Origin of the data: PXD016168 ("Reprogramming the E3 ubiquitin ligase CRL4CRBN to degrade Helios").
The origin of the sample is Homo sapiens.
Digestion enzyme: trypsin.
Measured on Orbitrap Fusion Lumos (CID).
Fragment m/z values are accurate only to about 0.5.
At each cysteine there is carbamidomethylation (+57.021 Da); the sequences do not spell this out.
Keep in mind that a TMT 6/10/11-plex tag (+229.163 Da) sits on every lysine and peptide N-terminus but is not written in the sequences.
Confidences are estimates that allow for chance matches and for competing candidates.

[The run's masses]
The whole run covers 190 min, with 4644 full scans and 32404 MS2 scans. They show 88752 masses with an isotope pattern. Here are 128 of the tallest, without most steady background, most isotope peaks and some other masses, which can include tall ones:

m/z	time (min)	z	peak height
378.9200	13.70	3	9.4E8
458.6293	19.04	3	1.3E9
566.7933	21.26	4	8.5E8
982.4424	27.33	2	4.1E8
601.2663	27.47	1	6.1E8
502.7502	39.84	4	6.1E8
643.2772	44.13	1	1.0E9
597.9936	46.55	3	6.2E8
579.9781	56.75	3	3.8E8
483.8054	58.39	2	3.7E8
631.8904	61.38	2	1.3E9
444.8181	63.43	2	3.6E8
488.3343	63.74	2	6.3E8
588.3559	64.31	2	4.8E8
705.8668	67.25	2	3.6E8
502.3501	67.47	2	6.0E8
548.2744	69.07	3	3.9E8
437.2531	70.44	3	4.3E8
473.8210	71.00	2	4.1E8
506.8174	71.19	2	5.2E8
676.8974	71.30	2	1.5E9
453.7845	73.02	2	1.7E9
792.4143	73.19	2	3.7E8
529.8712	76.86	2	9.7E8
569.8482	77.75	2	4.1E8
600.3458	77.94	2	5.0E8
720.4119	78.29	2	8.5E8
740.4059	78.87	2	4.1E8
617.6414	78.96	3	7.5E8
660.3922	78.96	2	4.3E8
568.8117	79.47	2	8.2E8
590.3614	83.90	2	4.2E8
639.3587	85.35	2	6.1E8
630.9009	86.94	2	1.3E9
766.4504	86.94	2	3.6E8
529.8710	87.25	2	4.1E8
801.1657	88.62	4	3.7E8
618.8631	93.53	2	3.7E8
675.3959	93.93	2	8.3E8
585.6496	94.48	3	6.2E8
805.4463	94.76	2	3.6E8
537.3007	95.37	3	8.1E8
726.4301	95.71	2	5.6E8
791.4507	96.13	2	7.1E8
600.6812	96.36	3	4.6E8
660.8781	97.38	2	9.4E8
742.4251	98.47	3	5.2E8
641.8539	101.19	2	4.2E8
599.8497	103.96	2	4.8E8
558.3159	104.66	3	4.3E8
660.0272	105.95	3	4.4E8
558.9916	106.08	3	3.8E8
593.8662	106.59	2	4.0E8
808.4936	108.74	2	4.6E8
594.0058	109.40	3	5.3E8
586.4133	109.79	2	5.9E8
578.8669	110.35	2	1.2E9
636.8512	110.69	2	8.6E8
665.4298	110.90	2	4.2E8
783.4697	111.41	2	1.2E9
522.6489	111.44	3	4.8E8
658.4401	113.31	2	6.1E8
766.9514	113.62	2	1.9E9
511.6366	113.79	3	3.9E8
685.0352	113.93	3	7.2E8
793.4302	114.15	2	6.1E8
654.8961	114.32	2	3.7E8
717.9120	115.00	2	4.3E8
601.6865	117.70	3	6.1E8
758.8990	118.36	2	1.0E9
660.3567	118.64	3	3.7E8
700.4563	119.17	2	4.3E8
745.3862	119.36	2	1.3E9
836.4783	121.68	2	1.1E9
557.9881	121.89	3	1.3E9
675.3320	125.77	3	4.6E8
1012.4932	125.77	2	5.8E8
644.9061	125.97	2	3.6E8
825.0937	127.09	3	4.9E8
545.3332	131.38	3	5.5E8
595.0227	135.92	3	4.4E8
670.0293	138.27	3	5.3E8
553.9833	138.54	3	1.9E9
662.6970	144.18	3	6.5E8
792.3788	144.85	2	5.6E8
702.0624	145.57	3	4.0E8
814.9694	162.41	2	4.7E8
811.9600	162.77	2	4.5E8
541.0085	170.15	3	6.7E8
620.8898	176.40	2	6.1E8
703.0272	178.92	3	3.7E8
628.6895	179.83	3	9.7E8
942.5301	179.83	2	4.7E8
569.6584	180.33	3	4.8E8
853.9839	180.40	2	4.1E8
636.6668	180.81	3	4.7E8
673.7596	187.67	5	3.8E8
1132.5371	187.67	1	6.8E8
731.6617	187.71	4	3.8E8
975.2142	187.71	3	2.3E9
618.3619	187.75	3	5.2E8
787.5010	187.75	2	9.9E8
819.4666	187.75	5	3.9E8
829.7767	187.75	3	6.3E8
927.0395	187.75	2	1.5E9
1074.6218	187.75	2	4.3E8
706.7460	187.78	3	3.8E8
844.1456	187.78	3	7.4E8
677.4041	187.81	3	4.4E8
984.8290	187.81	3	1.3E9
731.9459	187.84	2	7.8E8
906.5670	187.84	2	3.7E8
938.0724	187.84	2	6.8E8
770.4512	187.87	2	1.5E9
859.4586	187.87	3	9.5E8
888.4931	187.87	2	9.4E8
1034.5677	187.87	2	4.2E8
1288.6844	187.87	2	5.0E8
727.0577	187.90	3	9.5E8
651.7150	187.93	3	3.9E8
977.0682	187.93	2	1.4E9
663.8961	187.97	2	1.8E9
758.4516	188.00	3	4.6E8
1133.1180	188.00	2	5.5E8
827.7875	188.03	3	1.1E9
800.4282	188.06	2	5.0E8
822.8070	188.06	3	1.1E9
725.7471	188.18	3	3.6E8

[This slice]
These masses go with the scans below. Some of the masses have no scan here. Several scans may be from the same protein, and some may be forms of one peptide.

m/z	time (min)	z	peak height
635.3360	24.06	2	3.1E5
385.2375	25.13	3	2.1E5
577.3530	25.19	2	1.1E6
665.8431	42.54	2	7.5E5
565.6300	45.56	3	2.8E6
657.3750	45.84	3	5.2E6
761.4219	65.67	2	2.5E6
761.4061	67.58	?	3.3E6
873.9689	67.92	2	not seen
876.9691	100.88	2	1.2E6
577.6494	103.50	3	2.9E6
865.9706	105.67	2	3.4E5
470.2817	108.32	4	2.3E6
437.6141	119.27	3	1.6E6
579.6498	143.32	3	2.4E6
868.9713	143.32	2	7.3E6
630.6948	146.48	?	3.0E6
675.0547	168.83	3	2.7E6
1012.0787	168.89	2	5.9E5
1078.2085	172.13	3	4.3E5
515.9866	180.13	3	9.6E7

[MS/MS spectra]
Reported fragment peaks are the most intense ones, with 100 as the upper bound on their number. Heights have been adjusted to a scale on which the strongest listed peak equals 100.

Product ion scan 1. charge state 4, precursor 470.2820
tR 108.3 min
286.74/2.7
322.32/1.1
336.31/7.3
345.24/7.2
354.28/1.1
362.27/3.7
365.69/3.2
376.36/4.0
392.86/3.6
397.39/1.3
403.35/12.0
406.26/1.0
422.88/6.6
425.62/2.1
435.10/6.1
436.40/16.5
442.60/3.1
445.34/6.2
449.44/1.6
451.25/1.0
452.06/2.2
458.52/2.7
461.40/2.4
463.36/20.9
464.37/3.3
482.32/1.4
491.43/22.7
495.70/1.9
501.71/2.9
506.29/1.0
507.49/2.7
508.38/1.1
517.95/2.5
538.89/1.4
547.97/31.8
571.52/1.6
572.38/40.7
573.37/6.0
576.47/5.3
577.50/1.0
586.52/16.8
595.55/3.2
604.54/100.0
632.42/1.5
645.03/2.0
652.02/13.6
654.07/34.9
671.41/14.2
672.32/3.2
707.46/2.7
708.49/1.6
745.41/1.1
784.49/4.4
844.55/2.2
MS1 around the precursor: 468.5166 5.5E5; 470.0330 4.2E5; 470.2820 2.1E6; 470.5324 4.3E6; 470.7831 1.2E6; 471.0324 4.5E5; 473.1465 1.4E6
Candidate: DQVVILHHMLSK
Probability correct: 0.99
Lower-ranked matches: none found
Source protein: RNA cytidine acetyltransferase (NAT10, Q9H0A0)
Peak labels:
m/z 376.36: y1
m/z 463.36: y2
m/z 576.47: y3
m/z 707.46: y4
m/z 844.55: y5
m/z 491.43: y6++
m/z 547.97: y7++
m/z 604.54: y8++
m/z 403.35: y8+++
m/z 654.07: y9++
m/z 436.40: y9+++
m/z 345.24: b1
m/z 572.38: b3
m/z 671.41: b4
m/z 784.49: b5
m/z 517.95: b7++
m/z 586.52: b8++
m/z 652.02: b9++
m/z 464.37: y2 isotope
m/z 573.37: b3 isotope
m/z 577.50: y3 isotope
m/z 672.32: b4 isotope

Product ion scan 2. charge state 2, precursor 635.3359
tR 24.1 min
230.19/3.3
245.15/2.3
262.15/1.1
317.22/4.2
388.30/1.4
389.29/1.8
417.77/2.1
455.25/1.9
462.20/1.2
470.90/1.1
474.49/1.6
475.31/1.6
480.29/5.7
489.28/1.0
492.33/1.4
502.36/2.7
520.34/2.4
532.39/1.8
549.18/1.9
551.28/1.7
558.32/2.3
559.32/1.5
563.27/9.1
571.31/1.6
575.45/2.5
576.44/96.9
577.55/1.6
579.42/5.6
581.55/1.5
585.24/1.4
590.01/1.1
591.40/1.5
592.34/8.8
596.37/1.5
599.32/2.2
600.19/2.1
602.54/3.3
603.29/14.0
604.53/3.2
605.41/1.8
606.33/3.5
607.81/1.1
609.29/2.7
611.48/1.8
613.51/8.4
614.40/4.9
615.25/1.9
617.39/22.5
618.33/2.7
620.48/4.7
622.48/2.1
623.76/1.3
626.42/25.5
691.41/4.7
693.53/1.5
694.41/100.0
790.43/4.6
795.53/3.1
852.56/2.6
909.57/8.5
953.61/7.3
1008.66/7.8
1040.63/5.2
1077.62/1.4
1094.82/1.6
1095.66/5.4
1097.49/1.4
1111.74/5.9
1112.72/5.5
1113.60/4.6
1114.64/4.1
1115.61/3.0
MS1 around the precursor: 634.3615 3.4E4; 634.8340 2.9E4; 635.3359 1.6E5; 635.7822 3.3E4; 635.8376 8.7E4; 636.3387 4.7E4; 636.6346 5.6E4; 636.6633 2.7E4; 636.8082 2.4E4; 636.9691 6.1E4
Candidate: SYVDTGGVSR
Probability correct: 0.99
Lower-ranked matches: none found
Source protein: Formin-like protein 1 (FMNL1, O95466)
Peak labels:
m/z 576.44: y6
m/z 691.41: y7
m/z 790.43: y8
m/z 953.61: y9
m/z 317.22: b1
m/z 480.29: b2
m/z 579.42: b3
m/z 694.41: b4
m/z 795.53: b5
m/z 852.56: b6
m/z 909.57: b7
m/z 1008.66: b8
m/z 1095.66: b9
m/z 245.15: y2-NH3
m/z 558.32: y6-H2O
m/z 626.42: precursor-H2O++
m/z 577.55: y6 isotope

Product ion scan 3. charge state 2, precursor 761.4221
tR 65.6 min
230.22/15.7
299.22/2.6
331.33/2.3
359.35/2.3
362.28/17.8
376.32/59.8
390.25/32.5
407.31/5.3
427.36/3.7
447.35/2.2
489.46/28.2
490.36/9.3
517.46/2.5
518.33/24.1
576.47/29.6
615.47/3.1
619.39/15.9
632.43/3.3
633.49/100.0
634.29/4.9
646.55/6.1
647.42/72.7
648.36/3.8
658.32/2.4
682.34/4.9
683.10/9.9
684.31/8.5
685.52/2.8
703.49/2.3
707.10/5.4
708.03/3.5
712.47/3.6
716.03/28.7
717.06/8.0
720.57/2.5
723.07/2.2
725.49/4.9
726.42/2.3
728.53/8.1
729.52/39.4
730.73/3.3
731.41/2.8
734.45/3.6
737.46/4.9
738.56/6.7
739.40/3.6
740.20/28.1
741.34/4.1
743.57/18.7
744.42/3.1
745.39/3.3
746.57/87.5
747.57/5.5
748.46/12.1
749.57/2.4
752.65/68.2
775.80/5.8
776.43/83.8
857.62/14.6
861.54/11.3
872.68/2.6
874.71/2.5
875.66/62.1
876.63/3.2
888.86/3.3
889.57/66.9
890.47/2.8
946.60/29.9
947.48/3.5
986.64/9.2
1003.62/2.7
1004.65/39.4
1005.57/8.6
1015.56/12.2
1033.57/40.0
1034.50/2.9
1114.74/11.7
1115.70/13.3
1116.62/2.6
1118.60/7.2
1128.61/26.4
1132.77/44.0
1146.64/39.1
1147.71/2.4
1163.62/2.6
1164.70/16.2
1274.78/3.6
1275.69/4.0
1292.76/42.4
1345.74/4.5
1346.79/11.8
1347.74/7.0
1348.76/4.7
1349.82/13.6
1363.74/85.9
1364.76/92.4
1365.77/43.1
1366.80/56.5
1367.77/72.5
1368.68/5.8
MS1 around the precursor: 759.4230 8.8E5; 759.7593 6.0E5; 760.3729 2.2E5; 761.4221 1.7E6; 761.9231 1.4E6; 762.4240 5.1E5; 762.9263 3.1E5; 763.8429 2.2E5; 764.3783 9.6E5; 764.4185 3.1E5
Candidate: CQEELGSLK
Probability correct: 0.99
Lower-ranked matches: none found
Source protein: Little elongation complex subunit 1 (ICE1, Q9Y2F5)
Peak labels:
m/z 376.32: y1
m/z 489.46: y2
m/z 576.47: y3
m/z 633.49: y4
m/z 746.57: y5
m/z 875.66: y6
m/z 1004.65: y7
m/z 1132.77: y8
m/z 390.25: b1
m/z 518.33: b2
m/z 647.42: b3
m/z 776.43: b4
m/z 889.57: b5
m/z 946.60: b6
m/z 1033.57: b7
m/z 1146.64: b8
m/z 359.35: y1-NH3
m/z 615.47: y4-H2O
m/z 728.53: y5-H2O
m/z 857.62: y6-H2O
m/z 986.64: y7-H2O
m/z 1114.74: y8-H2O
m/z 1115.70: y8-NH3
m/z 1015.56: b7-H2O
m/z 1128.61: b8-H2O
m/z 362.28: a1
m/z 619.39: a3
m/z 748.46: a4
m/z 861.54: a5
m/z 752.65: precursor-H2O++
m/z 648.36: b3 isotope
m/z 747.57: y5 isotope
m/z 876.63: y6 isotope
m/z 890.47: b5 isotope
m/z 947.48: b6 isotope
m/z 1005.57: y7 isotope
m/z 1034.50: b7 isotope
m/z 1116.62: y8-NH3 isotope
m/z 1147.71: b8 isotope

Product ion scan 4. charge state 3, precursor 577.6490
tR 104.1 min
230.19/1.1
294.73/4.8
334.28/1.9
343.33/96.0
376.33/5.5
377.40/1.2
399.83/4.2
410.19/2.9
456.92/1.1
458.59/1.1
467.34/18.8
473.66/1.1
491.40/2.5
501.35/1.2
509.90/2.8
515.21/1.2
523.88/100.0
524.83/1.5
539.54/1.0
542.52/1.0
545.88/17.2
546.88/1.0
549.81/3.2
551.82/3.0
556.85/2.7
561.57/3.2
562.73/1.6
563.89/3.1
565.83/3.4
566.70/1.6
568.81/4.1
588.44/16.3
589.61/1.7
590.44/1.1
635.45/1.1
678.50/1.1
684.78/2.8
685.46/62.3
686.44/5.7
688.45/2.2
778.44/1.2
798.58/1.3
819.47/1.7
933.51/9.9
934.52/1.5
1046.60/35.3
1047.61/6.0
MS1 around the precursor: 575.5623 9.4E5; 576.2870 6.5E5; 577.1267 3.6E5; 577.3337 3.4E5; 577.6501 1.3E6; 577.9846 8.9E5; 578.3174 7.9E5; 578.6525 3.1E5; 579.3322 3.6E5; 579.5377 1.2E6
Candidate: ALNCMNLPPDK
Probability correct: 0.99
Lower-ranked matches: none found
Source protein: Formin-like protein 1 (FMNL1, O95466)
Peak labels:
m/z 376.33: y1
m/z 491.40: y2
m/z 588.44: y3
m/z 294.73: y3++
m/z 685.46: y4
m/z 343.33: y4++
m/z 798.58: y5
m/z 399.83: y5++
m/z 688.45: b4
m/z 819.47: b5
m/z 410.19: b5++
m/z 933.51: b6
m/z 467.34: b6++
m/z 1046.60: b7
m/z 523.88: b7++
m/z 377.40: y1 isotope
m/z 589.61: y3 isotope
m/z 686.44: y4 isotope
m/z 934.52: b6 isotope
m/z 1047.61: b7 isotope

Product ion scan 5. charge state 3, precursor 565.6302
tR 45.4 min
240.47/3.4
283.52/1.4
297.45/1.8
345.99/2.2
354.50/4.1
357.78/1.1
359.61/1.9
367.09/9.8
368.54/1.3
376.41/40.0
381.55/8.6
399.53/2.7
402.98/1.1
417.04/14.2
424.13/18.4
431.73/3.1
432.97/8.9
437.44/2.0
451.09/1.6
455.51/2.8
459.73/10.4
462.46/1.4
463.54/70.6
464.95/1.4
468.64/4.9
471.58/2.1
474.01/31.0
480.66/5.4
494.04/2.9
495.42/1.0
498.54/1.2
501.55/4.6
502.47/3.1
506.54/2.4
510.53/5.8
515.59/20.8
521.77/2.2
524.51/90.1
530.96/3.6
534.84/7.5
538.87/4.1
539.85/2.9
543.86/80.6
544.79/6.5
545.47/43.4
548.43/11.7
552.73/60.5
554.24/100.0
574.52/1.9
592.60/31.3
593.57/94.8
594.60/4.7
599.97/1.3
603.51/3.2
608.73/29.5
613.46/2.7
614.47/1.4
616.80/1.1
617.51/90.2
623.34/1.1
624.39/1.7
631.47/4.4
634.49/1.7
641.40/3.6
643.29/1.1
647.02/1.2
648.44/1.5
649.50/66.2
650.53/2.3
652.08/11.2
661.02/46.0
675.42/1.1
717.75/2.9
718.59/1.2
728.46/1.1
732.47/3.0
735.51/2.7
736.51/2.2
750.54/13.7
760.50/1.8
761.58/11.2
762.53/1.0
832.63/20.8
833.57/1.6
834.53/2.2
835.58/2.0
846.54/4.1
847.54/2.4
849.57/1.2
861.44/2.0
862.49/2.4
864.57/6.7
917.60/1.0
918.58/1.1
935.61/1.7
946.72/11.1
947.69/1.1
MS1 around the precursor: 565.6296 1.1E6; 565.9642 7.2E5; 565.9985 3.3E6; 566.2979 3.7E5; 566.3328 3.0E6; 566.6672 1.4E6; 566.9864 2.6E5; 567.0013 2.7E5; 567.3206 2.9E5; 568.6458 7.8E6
Candidate: QLYTVTM[Oxidation]DVHSR
Probability correct: 0.90
Lower-ranked matches: none found
Source protein: RNA cytidine acetyltransferase (NAT10, Q9H0A0)
Peak labels:
m/z 735.51: b4
m/z 834.53: b5
m/z 459.73: b6-H2O++ or b6-NH3++

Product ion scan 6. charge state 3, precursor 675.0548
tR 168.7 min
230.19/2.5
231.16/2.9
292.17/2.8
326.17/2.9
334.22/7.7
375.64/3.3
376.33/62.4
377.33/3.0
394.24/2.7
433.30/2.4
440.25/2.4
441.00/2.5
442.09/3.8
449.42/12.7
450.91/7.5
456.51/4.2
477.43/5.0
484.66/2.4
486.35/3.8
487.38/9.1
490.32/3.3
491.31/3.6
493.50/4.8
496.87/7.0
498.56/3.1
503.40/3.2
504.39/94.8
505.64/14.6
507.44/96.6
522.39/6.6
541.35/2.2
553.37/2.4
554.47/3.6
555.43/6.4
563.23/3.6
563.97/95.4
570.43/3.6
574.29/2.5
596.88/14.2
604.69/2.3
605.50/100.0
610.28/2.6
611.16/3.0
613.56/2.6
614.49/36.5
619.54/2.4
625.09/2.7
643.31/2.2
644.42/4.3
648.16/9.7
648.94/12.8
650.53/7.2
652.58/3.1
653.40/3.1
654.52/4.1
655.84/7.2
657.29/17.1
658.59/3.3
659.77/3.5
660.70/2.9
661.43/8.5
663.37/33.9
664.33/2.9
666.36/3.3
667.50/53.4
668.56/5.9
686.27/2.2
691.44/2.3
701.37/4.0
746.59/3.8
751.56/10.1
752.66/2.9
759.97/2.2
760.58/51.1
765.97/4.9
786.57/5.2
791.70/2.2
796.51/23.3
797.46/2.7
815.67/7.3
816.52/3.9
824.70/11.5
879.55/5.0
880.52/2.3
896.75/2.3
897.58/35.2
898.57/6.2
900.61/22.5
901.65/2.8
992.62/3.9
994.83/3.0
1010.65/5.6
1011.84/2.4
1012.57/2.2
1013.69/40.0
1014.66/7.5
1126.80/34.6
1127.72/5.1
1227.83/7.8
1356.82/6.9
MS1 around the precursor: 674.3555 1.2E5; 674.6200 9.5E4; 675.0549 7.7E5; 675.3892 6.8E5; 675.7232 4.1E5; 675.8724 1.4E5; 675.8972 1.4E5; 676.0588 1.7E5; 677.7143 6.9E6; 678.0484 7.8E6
Candidate: IINTDNLLTEYQK
Probability correct: 0.99
Lower-ranked matches: none found
Source protein: Little elongation complex subunit 1 (ICE1, Q9Y2F5)
Peak labels:
m/z 376.33: y1
m/z 504.39: y2
m/z 667.50: y3
m/z 796.51: y4
m/z 897.58: y5
m/z 449.42: y5++
m/z 1010.65: y6
m/z 619.54: y8++
m/z 456.51: b2
m/z 570.43: b3
m/z 786.57: b5
m/z 900.61: b6
m/z 1013.69: b7
m/z 507.44: b7++
m/z 1126.80: b8
m/z 563.97: b8++
m/z 1227.83: b9
m/z 614.49: b9++
m/z 1356.82: b10
m/z 760.58: b11++
m/z 824.70: b12++
m/z 487.38: y2-NH3
m/z 879.55: y5-H2O
m/z 654.52: b4-NH3
m/z 605.50: b9-H2O++
m/z 751.56: b11-H2O++
m/z 377.33: y1 isotope
m/z 668.56: y3 isotope
m/z 797.46: y4 isotope
m/z 898.57: y5 isotope
m/z 901.65: b6 isotope
m/z 1011.84: y6 isotope
m/z 1014.66: b7 isotope
m/z 1127.72: b8 isotope

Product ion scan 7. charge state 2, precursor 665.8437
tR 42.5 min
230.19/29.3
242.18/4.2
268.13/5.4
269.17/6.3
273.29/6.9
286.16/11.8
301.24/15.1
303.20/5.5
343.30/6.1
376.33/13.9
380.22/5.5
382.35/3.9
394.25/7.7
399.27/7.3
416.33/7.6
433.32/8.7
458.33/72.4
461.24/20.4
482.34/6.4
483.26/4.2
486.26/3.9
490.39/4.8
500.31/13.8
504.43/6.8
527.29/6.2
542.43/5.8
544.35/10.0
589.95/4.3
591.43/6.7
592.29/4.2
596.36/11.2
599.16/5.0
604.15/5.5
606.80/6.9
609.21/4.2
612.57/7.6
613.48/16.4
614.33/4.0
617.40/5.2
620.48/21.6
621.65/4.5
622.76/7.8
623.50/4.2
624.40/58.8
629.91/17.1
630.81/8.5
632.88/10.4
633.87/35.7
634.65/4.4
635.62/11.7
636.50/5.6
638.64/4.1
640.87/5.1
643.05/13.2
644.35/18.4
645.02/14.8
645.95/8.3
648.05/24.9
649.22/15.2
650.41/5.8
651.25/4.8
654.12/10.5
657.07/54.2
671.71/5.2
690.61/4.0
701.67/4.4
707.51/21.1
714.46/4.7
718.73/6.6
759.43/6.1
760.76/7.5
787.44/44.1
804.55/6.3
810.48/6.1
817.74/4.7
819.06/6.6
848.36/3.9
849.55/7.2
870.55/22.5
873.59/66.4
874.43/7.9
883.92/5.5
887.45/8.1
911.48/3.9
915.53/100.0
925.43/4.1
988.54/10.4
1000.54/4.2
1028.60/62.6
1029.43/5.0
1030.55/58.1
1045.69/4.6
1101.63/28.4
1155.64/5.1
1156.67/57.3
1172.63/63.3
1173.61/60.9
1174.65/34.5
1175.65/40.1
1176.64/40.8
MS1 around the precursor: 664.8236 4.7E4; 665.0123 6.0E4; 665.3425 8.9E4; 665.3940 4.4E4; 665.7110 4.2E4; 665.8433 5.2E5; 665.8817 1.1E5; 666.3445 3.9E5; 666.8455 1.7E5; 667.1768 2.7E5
Candidate: ACYYQIQR
Probability correct: 0.99
Lower-ranked matches: none found
Source protein: Alsin (ALS2, Q96Q42)
Peak labels:
m/z 303.20: y2
m/z 416.33: y3
m/z 544.35: y4
m/z 707.51: y5
m/z 870.55: y6
m/z 1030.55: y7
m/z 301.24: b1
m/z 461.24: b2
m/z 624.40: b3
m/z 787.44: b4
m/z 915.53: b5
m/z 1028.60: b6
m/z 1156.67: b7
m/z 286.16: y2-NH3
m/z 273.29: a1
m/z 433.32: a2
m/z 596.36: a3
m/z 759.43: a4
m/z 657.07: precursor-H2O++
m/z 1029.43: b6 isotope

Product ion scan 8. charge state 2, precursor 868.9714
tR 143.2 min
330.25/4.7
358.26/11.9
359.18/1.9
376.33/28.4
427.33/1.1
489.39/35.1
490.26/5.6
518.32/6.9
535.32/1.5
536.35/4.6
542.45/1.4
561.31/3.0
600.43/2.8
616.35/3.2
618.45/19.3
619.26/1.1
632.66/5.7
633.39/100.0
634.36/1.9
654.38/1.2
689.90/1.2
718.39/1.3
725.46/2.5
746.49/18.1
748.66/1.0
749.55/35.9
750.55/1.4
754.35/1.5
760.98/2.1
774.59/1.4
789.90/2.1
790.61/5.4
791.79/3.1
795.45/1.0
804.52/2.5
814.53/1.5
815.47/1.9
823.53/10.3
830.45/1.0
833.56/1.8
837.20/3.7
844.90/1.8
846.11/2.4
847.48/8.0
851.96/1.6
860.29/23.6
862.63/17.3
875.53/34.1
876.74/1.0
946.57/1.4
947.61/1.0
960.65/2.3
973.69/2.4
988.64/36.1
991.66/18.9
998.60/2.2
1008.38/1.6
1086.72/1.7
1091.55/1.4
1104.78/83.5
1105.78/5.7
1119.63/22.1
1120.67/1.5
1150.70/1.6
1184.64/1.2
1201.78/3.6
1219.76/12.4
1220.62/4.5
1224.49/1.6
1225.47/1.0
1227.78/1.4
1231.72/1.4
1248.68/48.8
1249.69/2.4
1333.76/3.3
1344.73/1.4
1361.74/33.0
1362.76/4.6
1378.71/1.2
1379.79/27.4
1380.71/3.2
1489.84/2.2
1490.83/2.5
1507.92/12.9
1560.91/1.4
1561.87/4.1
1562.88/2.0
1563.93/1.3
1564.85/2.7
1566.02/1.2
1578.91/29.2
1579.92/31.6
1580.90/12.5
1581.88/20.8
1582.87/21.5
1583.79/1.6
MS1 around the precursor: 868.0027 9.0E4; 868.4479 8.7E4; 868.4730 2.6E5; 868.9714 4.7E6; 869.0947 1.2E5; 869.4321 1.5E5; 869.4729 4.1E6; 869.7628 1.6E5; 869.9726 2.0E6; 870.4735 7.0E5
Candidate: QCDLEIMEIK
Probability correct: 0.99
Lower-ranked matches: none found
Source protein: Intersectin-2 (ITSN2, Q9NZM3)
Peak labels:
m/z 376.33: y1
m/z 489.39: y2
m/z 618.45: y3
m/z 749.55: y4
m/z 862.63: y5
m/z 991.66: y6
m/z 1104.78: y7
m/z 1219.76: y8
m/z 1379.79: y9
m/z 358.26: b1
m/z 518.32: b2
m/z 633.39: b3
m/z 746.49: b4
m/z 875.53: b5
m/z 988.64: b6
m/z 1119.63: b7
m/z 1248.68: b8
m/z 1361.74: b9
m/z 600.43: y3-H2O
m/z 973.69: y6-H2O
m/z 1201.78: y8-H2O
m/z 616.35: b3-NH3
m/z 330.25: a1
m/z 847.48: a5
m/z 960.65: a6
m/z 1333.76: a9
m/z 860.29: precursor-H2O++
m/z 359.18: b1 isotope
m/z 619.26: y3 isotope
m/z 634.36: b3 isotope
m/z 750.55: y4 isotope
m/z 1105.78: y7 isotope
m/z 1120.67: b7 isotope
m/z 1220.62: y8 isotope
m/z 1249.69: b8 isotope
m/z 1380.71: y9 isotope

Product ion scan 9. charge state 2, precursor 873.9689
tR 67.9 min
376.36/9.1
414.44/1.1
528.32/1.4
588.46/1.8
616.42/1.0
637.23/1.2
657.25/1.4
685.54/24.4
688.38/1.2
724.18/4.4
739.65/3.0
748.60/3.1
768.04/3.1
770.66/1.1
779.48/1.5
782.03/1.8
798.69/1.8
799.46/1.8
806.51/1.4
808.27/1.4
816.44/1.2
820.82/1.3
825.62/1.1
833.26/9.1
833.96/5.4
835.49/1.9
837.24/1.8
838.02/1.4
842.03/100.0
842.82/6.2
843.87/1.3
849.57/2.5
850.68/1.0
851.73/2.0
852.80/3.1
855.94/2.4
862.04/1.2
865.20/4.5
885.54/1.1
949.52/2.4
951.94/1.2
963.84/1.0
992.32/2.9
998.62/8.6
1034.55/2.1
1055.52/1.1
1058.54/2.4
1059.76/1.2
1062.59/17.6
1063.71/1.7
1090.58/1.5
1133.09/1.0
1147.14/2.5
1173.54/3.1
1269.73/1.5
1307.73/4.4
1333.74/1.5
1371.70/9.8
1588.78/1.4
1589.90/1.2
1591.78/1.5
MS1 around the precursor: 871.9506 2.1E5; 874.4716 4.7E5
Relative to scan 4, this peptide measures about 16.00 Da heavier. Recurring here: that scan's y1, y3 and y4. Shifted by that mass: scan 4's b5 to 835.49, b6 to 949.52, b7 to 1062.59.
Candidate: ALNCM[Oxidation]NLPPDK
Probability correct: 0.99
Lower-ranked matches: none found
Source protein: Formin-like protein 1 (FMNL1, O95466)
Peak labels:
m/z 376.36: y1
m/z 588.46: y3
m/z 685.54: y4
m/z 724.18: y10++
m/z 835.49: b5
m/z 949.52: b6
m/z 1062.59: b7
m/z 1371.70: b10
m/z 1034.55: a7
m/z 865.20: precursor-H2O++
m/z 1063.71: b7 isotope

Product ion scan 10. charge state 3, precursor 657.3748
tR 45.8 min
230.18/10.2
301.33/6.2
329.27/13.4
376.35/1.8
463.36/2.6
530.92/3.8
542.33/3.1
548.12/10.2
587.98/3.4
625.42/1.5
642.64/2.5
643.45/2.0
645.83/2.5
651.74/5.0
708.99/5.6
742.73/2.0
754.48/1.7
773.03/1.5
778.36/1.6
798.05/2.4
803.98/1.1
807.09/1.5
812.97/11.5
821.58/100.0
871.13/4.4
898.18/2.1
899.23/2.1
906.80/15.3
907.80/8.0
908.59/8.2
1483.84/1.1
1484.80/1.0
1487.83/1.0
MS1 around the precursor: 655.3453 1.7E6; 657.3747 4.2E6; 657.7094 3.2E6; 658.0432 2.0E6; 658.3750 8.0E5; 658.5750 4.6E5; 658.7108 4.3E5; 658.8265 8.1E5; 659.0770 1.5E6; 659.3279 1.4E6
Candidate: none found

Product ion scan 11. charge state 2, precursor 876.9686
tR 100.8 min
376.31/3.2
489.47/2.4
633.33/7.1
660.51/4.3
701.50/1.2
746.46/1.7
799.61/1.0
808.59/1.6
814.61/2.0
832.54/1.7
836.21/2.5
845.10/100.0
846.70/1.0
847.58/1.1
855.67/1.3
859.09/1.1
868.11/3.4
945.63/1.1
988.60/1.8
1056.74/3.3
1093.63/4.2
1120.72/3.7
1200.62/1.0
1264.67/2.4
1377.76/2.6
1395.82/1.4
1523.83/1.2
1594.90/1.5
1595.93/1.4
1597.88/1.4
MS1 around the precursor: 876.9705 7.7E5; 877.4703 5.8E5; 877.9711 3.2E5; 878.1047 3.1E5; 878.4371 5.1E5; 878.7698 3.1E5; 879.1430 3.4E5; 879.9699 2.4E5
Relative to scan 8, the neutral mass is about 15.99 Da heavier. Recurring here: scan 8's b3, b4, b6, y1 and y2. Moved by the same mass: that scan's b8 to 1264.67, y7 to 1120.72.
Candidate: QCDLEIM[Oxidation]EIK
Probability correct: 0.90
Lower-ranked matches: none found
Source protein: Intersectin-2 (ITSN2, Q9NZM3)
Peak labels:
m/z 376.31: y1
m/z 489.47: y2
m/z 1120.72: y7
m/z 633.33: b3
m/z 746.46: b4
m/z 988.60: b6
m/z 1264.67: b8
m/z 868.11: precursor-H2O++

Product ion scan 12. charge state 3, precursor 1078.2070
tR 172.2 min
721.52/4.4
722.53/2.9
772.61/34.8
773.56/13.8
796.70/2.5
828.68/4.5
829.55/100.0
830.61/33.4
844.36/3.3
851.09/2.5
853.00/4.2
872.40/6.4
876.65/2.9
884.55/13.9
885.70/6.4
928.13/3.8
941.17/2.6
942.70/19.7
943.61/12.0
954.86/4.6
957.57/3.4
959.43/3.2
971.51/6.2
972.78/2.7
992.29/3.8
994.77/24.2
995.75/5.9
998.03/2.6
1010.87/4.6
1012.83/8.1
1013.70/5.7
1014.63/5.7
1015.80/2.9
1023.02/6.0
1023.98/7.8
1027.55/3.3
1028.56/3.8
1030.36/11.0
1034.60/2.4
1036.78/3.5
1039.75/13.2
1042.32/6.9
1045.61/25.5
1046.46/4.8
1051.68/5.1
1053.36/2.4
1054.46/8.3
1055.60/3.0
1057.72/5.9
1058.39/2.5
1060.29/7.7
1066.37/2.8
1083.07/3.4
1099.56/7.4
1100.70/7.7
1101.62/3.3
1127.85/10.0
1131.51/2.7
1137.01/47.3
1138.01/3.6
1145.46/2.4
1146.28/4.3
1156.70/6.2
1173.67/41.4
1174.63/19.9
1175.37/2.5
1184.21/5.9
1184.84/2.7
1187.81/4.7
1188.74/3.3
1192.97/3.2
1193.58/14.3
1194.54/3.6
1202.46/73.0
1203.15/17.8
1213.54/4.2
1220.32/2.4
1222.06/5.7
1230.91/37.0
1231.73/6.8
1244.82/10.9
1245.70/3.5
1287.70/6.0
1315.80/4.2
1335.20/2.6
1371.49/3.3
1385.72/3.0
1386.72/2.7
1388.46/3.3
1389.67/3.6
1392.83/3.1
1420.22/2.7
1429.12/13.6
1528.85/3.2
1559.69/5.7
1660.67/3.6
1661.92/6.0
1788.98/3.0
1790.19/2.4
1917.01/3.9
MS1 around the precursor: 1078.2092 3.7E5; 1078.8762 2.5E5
Candidate: VMNFYSTTPCETGAQAGSSAIGPEGLK with an M+1 precursor
Probability correct: 0.95
Lower-ranked matches: none found
Source protein: Alsin (ALS2, Q96Q42)
Peak labels:
m/z 772.61: y5
m/z 829.55: y6
m/z 942.70: y7
m/z 1100.70: y9
m/z 1187.81: y10
m/z 1244.82: y11
m/z 1315.80: y12
m/z 1030.36: y19++
m/z 721.52: b4
m/z 884.55: b5
m/z 971.51: b6
m/z 1173.67: b8
m/z 1559.69: b11
m/z 1788.98: b14
m/z 1917.01: b15
m/z 994.77: b16++
m/z 1023.02: b17++
m/z 1202.46: b21++
m/z 1230.91: b22++
m/z 1429.12: b26++
m/z 773.56: y5 isotope
m/z 830.61: y6 isotope
m/z 885.70: b5 isotope
m/z 1101.62: y9 isotope
m/z 1188.74: y10 isotope
m/z 1245.70: y11 isotope

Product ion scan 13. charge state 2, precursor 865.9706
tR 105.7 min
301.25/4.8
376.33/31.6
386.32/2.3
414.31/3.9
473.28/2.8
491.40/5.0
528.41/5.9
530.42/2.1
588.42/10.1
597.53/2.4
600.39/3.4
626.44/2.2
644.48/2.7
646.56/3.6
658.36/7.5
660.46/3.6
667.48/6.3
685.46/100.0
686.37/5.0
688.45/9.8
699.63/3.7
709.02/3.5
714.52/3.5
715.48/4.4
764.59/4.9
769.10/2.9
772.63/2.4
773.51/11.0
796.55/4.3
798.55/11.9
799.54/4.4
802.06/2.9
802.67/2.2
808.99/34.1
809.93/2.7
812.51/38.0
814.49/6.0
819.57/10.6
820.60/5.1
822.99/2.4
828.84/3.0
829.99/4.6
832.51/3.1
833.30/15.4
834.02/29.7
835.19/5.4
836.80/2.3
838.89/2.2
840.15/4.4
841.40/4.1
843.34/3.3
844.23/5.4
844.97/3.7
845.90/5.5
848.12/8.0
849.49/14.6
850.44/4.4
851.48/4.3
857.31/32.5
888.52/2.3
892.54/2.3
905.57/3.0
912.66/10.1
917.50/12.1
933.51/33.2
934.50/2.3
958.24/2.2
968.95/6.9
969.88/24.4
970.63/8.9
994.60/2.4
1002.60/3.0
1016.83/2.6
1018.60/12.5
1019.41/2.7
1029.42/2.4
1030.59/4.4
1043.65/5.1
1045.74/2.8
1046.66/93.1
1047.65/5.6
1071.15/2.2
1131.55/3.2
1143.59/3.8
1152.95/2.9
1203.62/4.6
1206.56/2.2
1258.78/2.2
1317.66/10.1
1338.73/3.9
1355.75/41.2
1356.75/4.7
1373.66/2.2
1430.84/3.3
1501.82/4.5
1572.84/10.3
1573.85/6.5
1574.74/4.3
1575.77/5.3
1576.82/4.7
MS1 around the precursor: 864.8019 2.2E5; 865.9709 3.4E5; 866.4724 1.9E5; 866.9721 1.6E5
The same neutral mass as scan 4, at another charge, but 2 min later. Recurring here: scan 4's b5, b6, b7, y1, y2, y3, y4 and y5.
Candidate: ALNCMNLPPDK
Probability correct: 0.99
Lower-ranked matches: none found
Source protein: Formin-like protein 1 (FMNL1, O95466)
Peak labels:
m/z 376.33: y1
m/z 491.40: y2
m/z 588.42: y3
m/z 685.46: y4
m/z 798.55: y5
m/z 912.66: y6
m/z 1043.65: y7
m/z 1203.62: y8
m/z 1317.66: y9
m/z 1430.84: y10
m/z 301.25: b1
m/z 414.31: b2
m/z 528.41: b3
m/z 688.45: b4
m/z 819.57: b5
m/z 933.51: b6
m/z 1046.66: b7
m/z 1143.59: b8
m/z 1355.75: b10
m/z 667.48: y4-H2O
m/z 1338.73: b10-NH3
m/z 386.32: a2
m/z 660.46: a4
m/z 1018.60: a7
m/z 857.31: precursor-H2O++
m/z 686.37: y4 isotope
m/z 799.54: y5 isotope
m/z 820.60: b5 isotope
m/z 934.50: b6 isotope
m/z 1047.65: b7 isotope
m/z 1356.75: b10 isotope

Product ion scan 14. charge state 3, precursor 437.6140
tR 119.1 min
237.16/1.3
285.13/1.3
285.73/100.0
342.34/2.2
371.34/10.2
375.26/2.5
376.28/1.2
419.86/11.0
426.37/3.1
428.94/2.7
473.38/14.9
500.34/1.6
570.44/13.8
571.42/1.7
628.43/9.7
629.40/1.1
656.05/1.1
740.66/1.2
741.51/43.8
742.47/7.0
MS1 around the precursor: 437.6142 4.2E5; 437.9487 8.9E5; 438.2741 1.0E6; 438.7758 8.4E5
Candidate: MVPALPPK
Probability correct: 0.99
Lower-ranked matches: none found
Source protein: Sorting nexin-8 (SNX8, Q9Y5X2)
Peak labels:
m/z 473.38: y2
m/z 570.44: y3
m/z 285.73: y3++
m/z 342.34: y4++
m/z 426.37: y6++
m/z 628.43: b4
m/z 741.51: b5
m/z 371.34: b5++
m/z 419.86: b6++
m/z 571.42: y3 isotope
m/z 629.40: b4 isotope
m/z 742.47: b5 isotope

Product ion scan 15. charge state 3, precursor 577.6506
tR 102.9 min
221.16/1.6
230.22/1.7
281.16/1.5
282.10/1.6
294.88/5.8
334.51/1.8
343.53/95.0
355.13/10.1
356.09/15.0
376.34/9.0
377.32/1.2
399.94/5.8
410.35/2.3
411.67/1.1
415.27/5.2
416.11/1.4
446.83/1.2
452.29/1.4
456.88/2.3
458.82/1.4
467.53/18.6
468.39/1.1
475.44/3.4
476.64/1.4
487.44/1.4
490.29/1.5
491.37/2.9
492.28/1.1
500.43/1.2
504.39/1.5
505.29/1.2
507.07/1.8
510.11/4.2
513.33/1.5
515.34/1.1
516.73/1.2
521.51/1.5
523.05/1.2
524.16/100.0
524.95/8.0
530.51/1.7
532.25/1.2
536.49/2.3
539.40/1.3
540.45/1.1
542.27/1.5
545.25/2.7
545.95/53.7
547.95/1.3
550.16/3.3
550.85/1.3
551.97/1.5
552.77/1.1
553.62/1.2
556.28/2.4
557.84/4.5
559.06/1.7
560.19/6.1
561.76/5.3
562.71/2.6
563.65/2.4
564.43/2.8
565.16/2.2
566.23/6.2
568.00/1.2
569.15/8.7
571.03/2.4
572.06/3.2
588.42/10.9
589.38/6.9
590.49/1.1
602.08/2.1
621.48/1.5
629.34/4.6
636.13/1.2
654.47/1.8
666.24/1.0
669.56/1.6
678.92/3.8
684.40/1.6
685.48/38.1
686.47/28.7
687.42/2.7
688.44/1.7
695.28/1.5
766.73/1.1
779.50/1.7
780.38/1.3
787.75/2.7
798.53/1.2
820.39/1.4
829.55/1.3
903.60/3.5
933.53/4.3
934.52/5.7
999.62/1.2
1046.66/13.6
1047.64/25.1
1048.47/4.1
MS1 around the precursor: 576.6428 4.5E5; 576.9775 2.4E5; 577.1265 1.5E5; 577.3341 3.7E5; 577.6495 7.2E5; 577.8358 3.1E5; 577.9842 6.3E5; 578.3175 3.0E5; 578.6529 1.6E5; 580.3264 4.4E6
The same neutral mass as scan 13, at another charge, but 3 min earlier. Recurring here: scan 13's b6, b7, y1, y2, y3 and y4.
Candidate: ALNCMNLPPDK
Probability correct: 0.99
Lower-ranked matches: none found
Source protein: Formin-like protein 1 (FMNL1, O95466)
Peak labels:
m/z 376.34: y1
m/z 491.37: y2
m/z 588.42: y3
m/z 294.88: y3++
m/z 685.48: y4
m/z 343.53: y4++
m/z 399.94: y5++
m/z 456.88: y6++
m/z 410.35: b5++
m/z 933.53: b6
m/z 467.53: b6++
m/z 1046.66: b7
m/z 524.16: b7++
m/z 377.32: y1 isotope
m/z 492.28: y2 isotope

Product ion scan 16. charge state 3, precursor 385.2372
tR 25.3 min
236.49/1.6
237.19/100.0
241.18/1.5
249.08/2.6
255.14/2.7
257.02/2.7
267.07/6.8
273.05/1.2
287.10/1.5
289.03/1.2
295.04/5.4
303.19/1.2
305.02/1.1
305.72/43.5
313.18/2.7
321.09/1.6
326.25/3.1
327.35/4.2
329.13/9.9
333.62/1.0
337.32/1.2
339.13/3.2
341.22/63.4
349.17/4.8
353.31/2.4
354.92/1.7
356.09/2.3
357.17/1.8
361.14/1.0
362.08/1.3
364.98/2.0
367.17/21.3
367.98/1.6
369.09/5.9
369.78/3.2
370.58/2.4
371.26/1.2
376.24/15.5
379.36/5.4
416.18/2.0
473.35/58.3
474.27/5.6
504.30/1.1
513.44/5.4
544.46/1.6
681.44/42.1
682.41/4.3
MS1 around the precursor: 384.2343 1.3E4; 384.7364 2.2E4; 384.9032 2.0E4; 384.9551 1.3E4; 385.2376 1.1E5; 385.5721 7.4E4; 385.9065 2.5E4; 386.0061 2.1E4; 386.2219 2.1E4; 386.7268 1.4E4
Candidate: GEPPAPK
Probability correct: 0.99
Lower-ranked matches: none found
Source protein: Formin-like protein 1 (FMNL1, O95466)
Peak labels:
m/z 376.24: y1
m/z 473.35: y2
m/z 237.19: y2++
m/z 369.78: y5++
m/z 513.44: b3
m/z 305.72: b4++
m/z 681.44: b5
m/z 341.22: b5++
m/z 474.27: y2 isotope
m/z 682.41: b5 isotope

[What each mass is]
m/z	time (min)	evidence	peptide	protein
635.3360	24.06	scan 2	SYVDTGGVSR	FMNL1
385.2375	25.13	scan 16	GEPPAPK	FMNL1
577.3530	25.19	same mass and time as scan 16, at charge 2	GEPPAPK	FMNL1
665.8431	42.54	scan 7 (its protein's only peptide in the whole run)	ACYYQIQR	ALS2 (rests on one peptide)
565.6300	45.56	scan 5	QLYTVTM[Oxidation]DVHSR	NAT10
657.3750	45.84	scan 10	unassigned	-
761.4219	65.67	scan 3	CQEELGSLK	ICE1
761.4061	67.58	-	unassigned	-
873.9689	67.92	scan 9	ALNCM[Oxidation]NLPPDK	FMNL1
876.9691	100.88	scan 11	QCDLEIM[Oxidation]EIK	ITSN2
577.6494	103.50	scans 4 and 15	ALNCMNLPPDK	FMNL1
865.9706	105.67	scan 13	ALNCMNLPPDK	FMNL1
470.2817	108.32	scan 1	DQVVILHHMLSK	NAT10
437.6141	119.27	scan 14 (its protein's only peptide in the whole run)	MVPALPPK	SNX8 (rests on one peptide)
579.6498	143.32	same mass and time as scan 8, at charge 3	QCDLEIMEIK	ITSN2
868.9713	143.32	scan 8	QCDLEIMEIK	ITSN2
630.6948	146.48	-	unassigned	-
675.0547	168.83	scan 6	IINTDNLLTEYQK	ICE1
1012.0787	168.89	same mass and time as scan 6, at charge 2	IINTDNLLTEYQK	ICE1
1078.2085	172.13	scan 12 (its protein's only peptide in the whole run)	VMNFYSTTPCETGAQAGSSAIGPEGLK with an M+1 precursor	ALS2 (rests on one peptide)
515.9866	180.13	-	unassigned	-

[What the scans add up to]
- Scans 1 and 5: 2 peptides of RNA cytidine acetyltransferase (NAT10, Q9H0A0). These scans cover residues 35-46 and 159-170 of its 1025 residues.
- Scans 2, 4, 9, 13, 15 and 16: 3 peptides of Formin-like protein 1 (FMNL1, O95466). These scans cover residues 42-52, 89-98 and 1024-1030 of its 1100 residues.
- Scans 3 and 6: 2 peptides of Little elongation complex subunit 1 (ICE1, Q9Y2F5). These scans cover residues 44-56 and 88-96 of its 2266 residues.
- Scans 7 and 12: 2 peptides of Alsin (ALS2, Q96Q42). These scans cover residues 421-447 and 1646-1653 of its 1657 residues.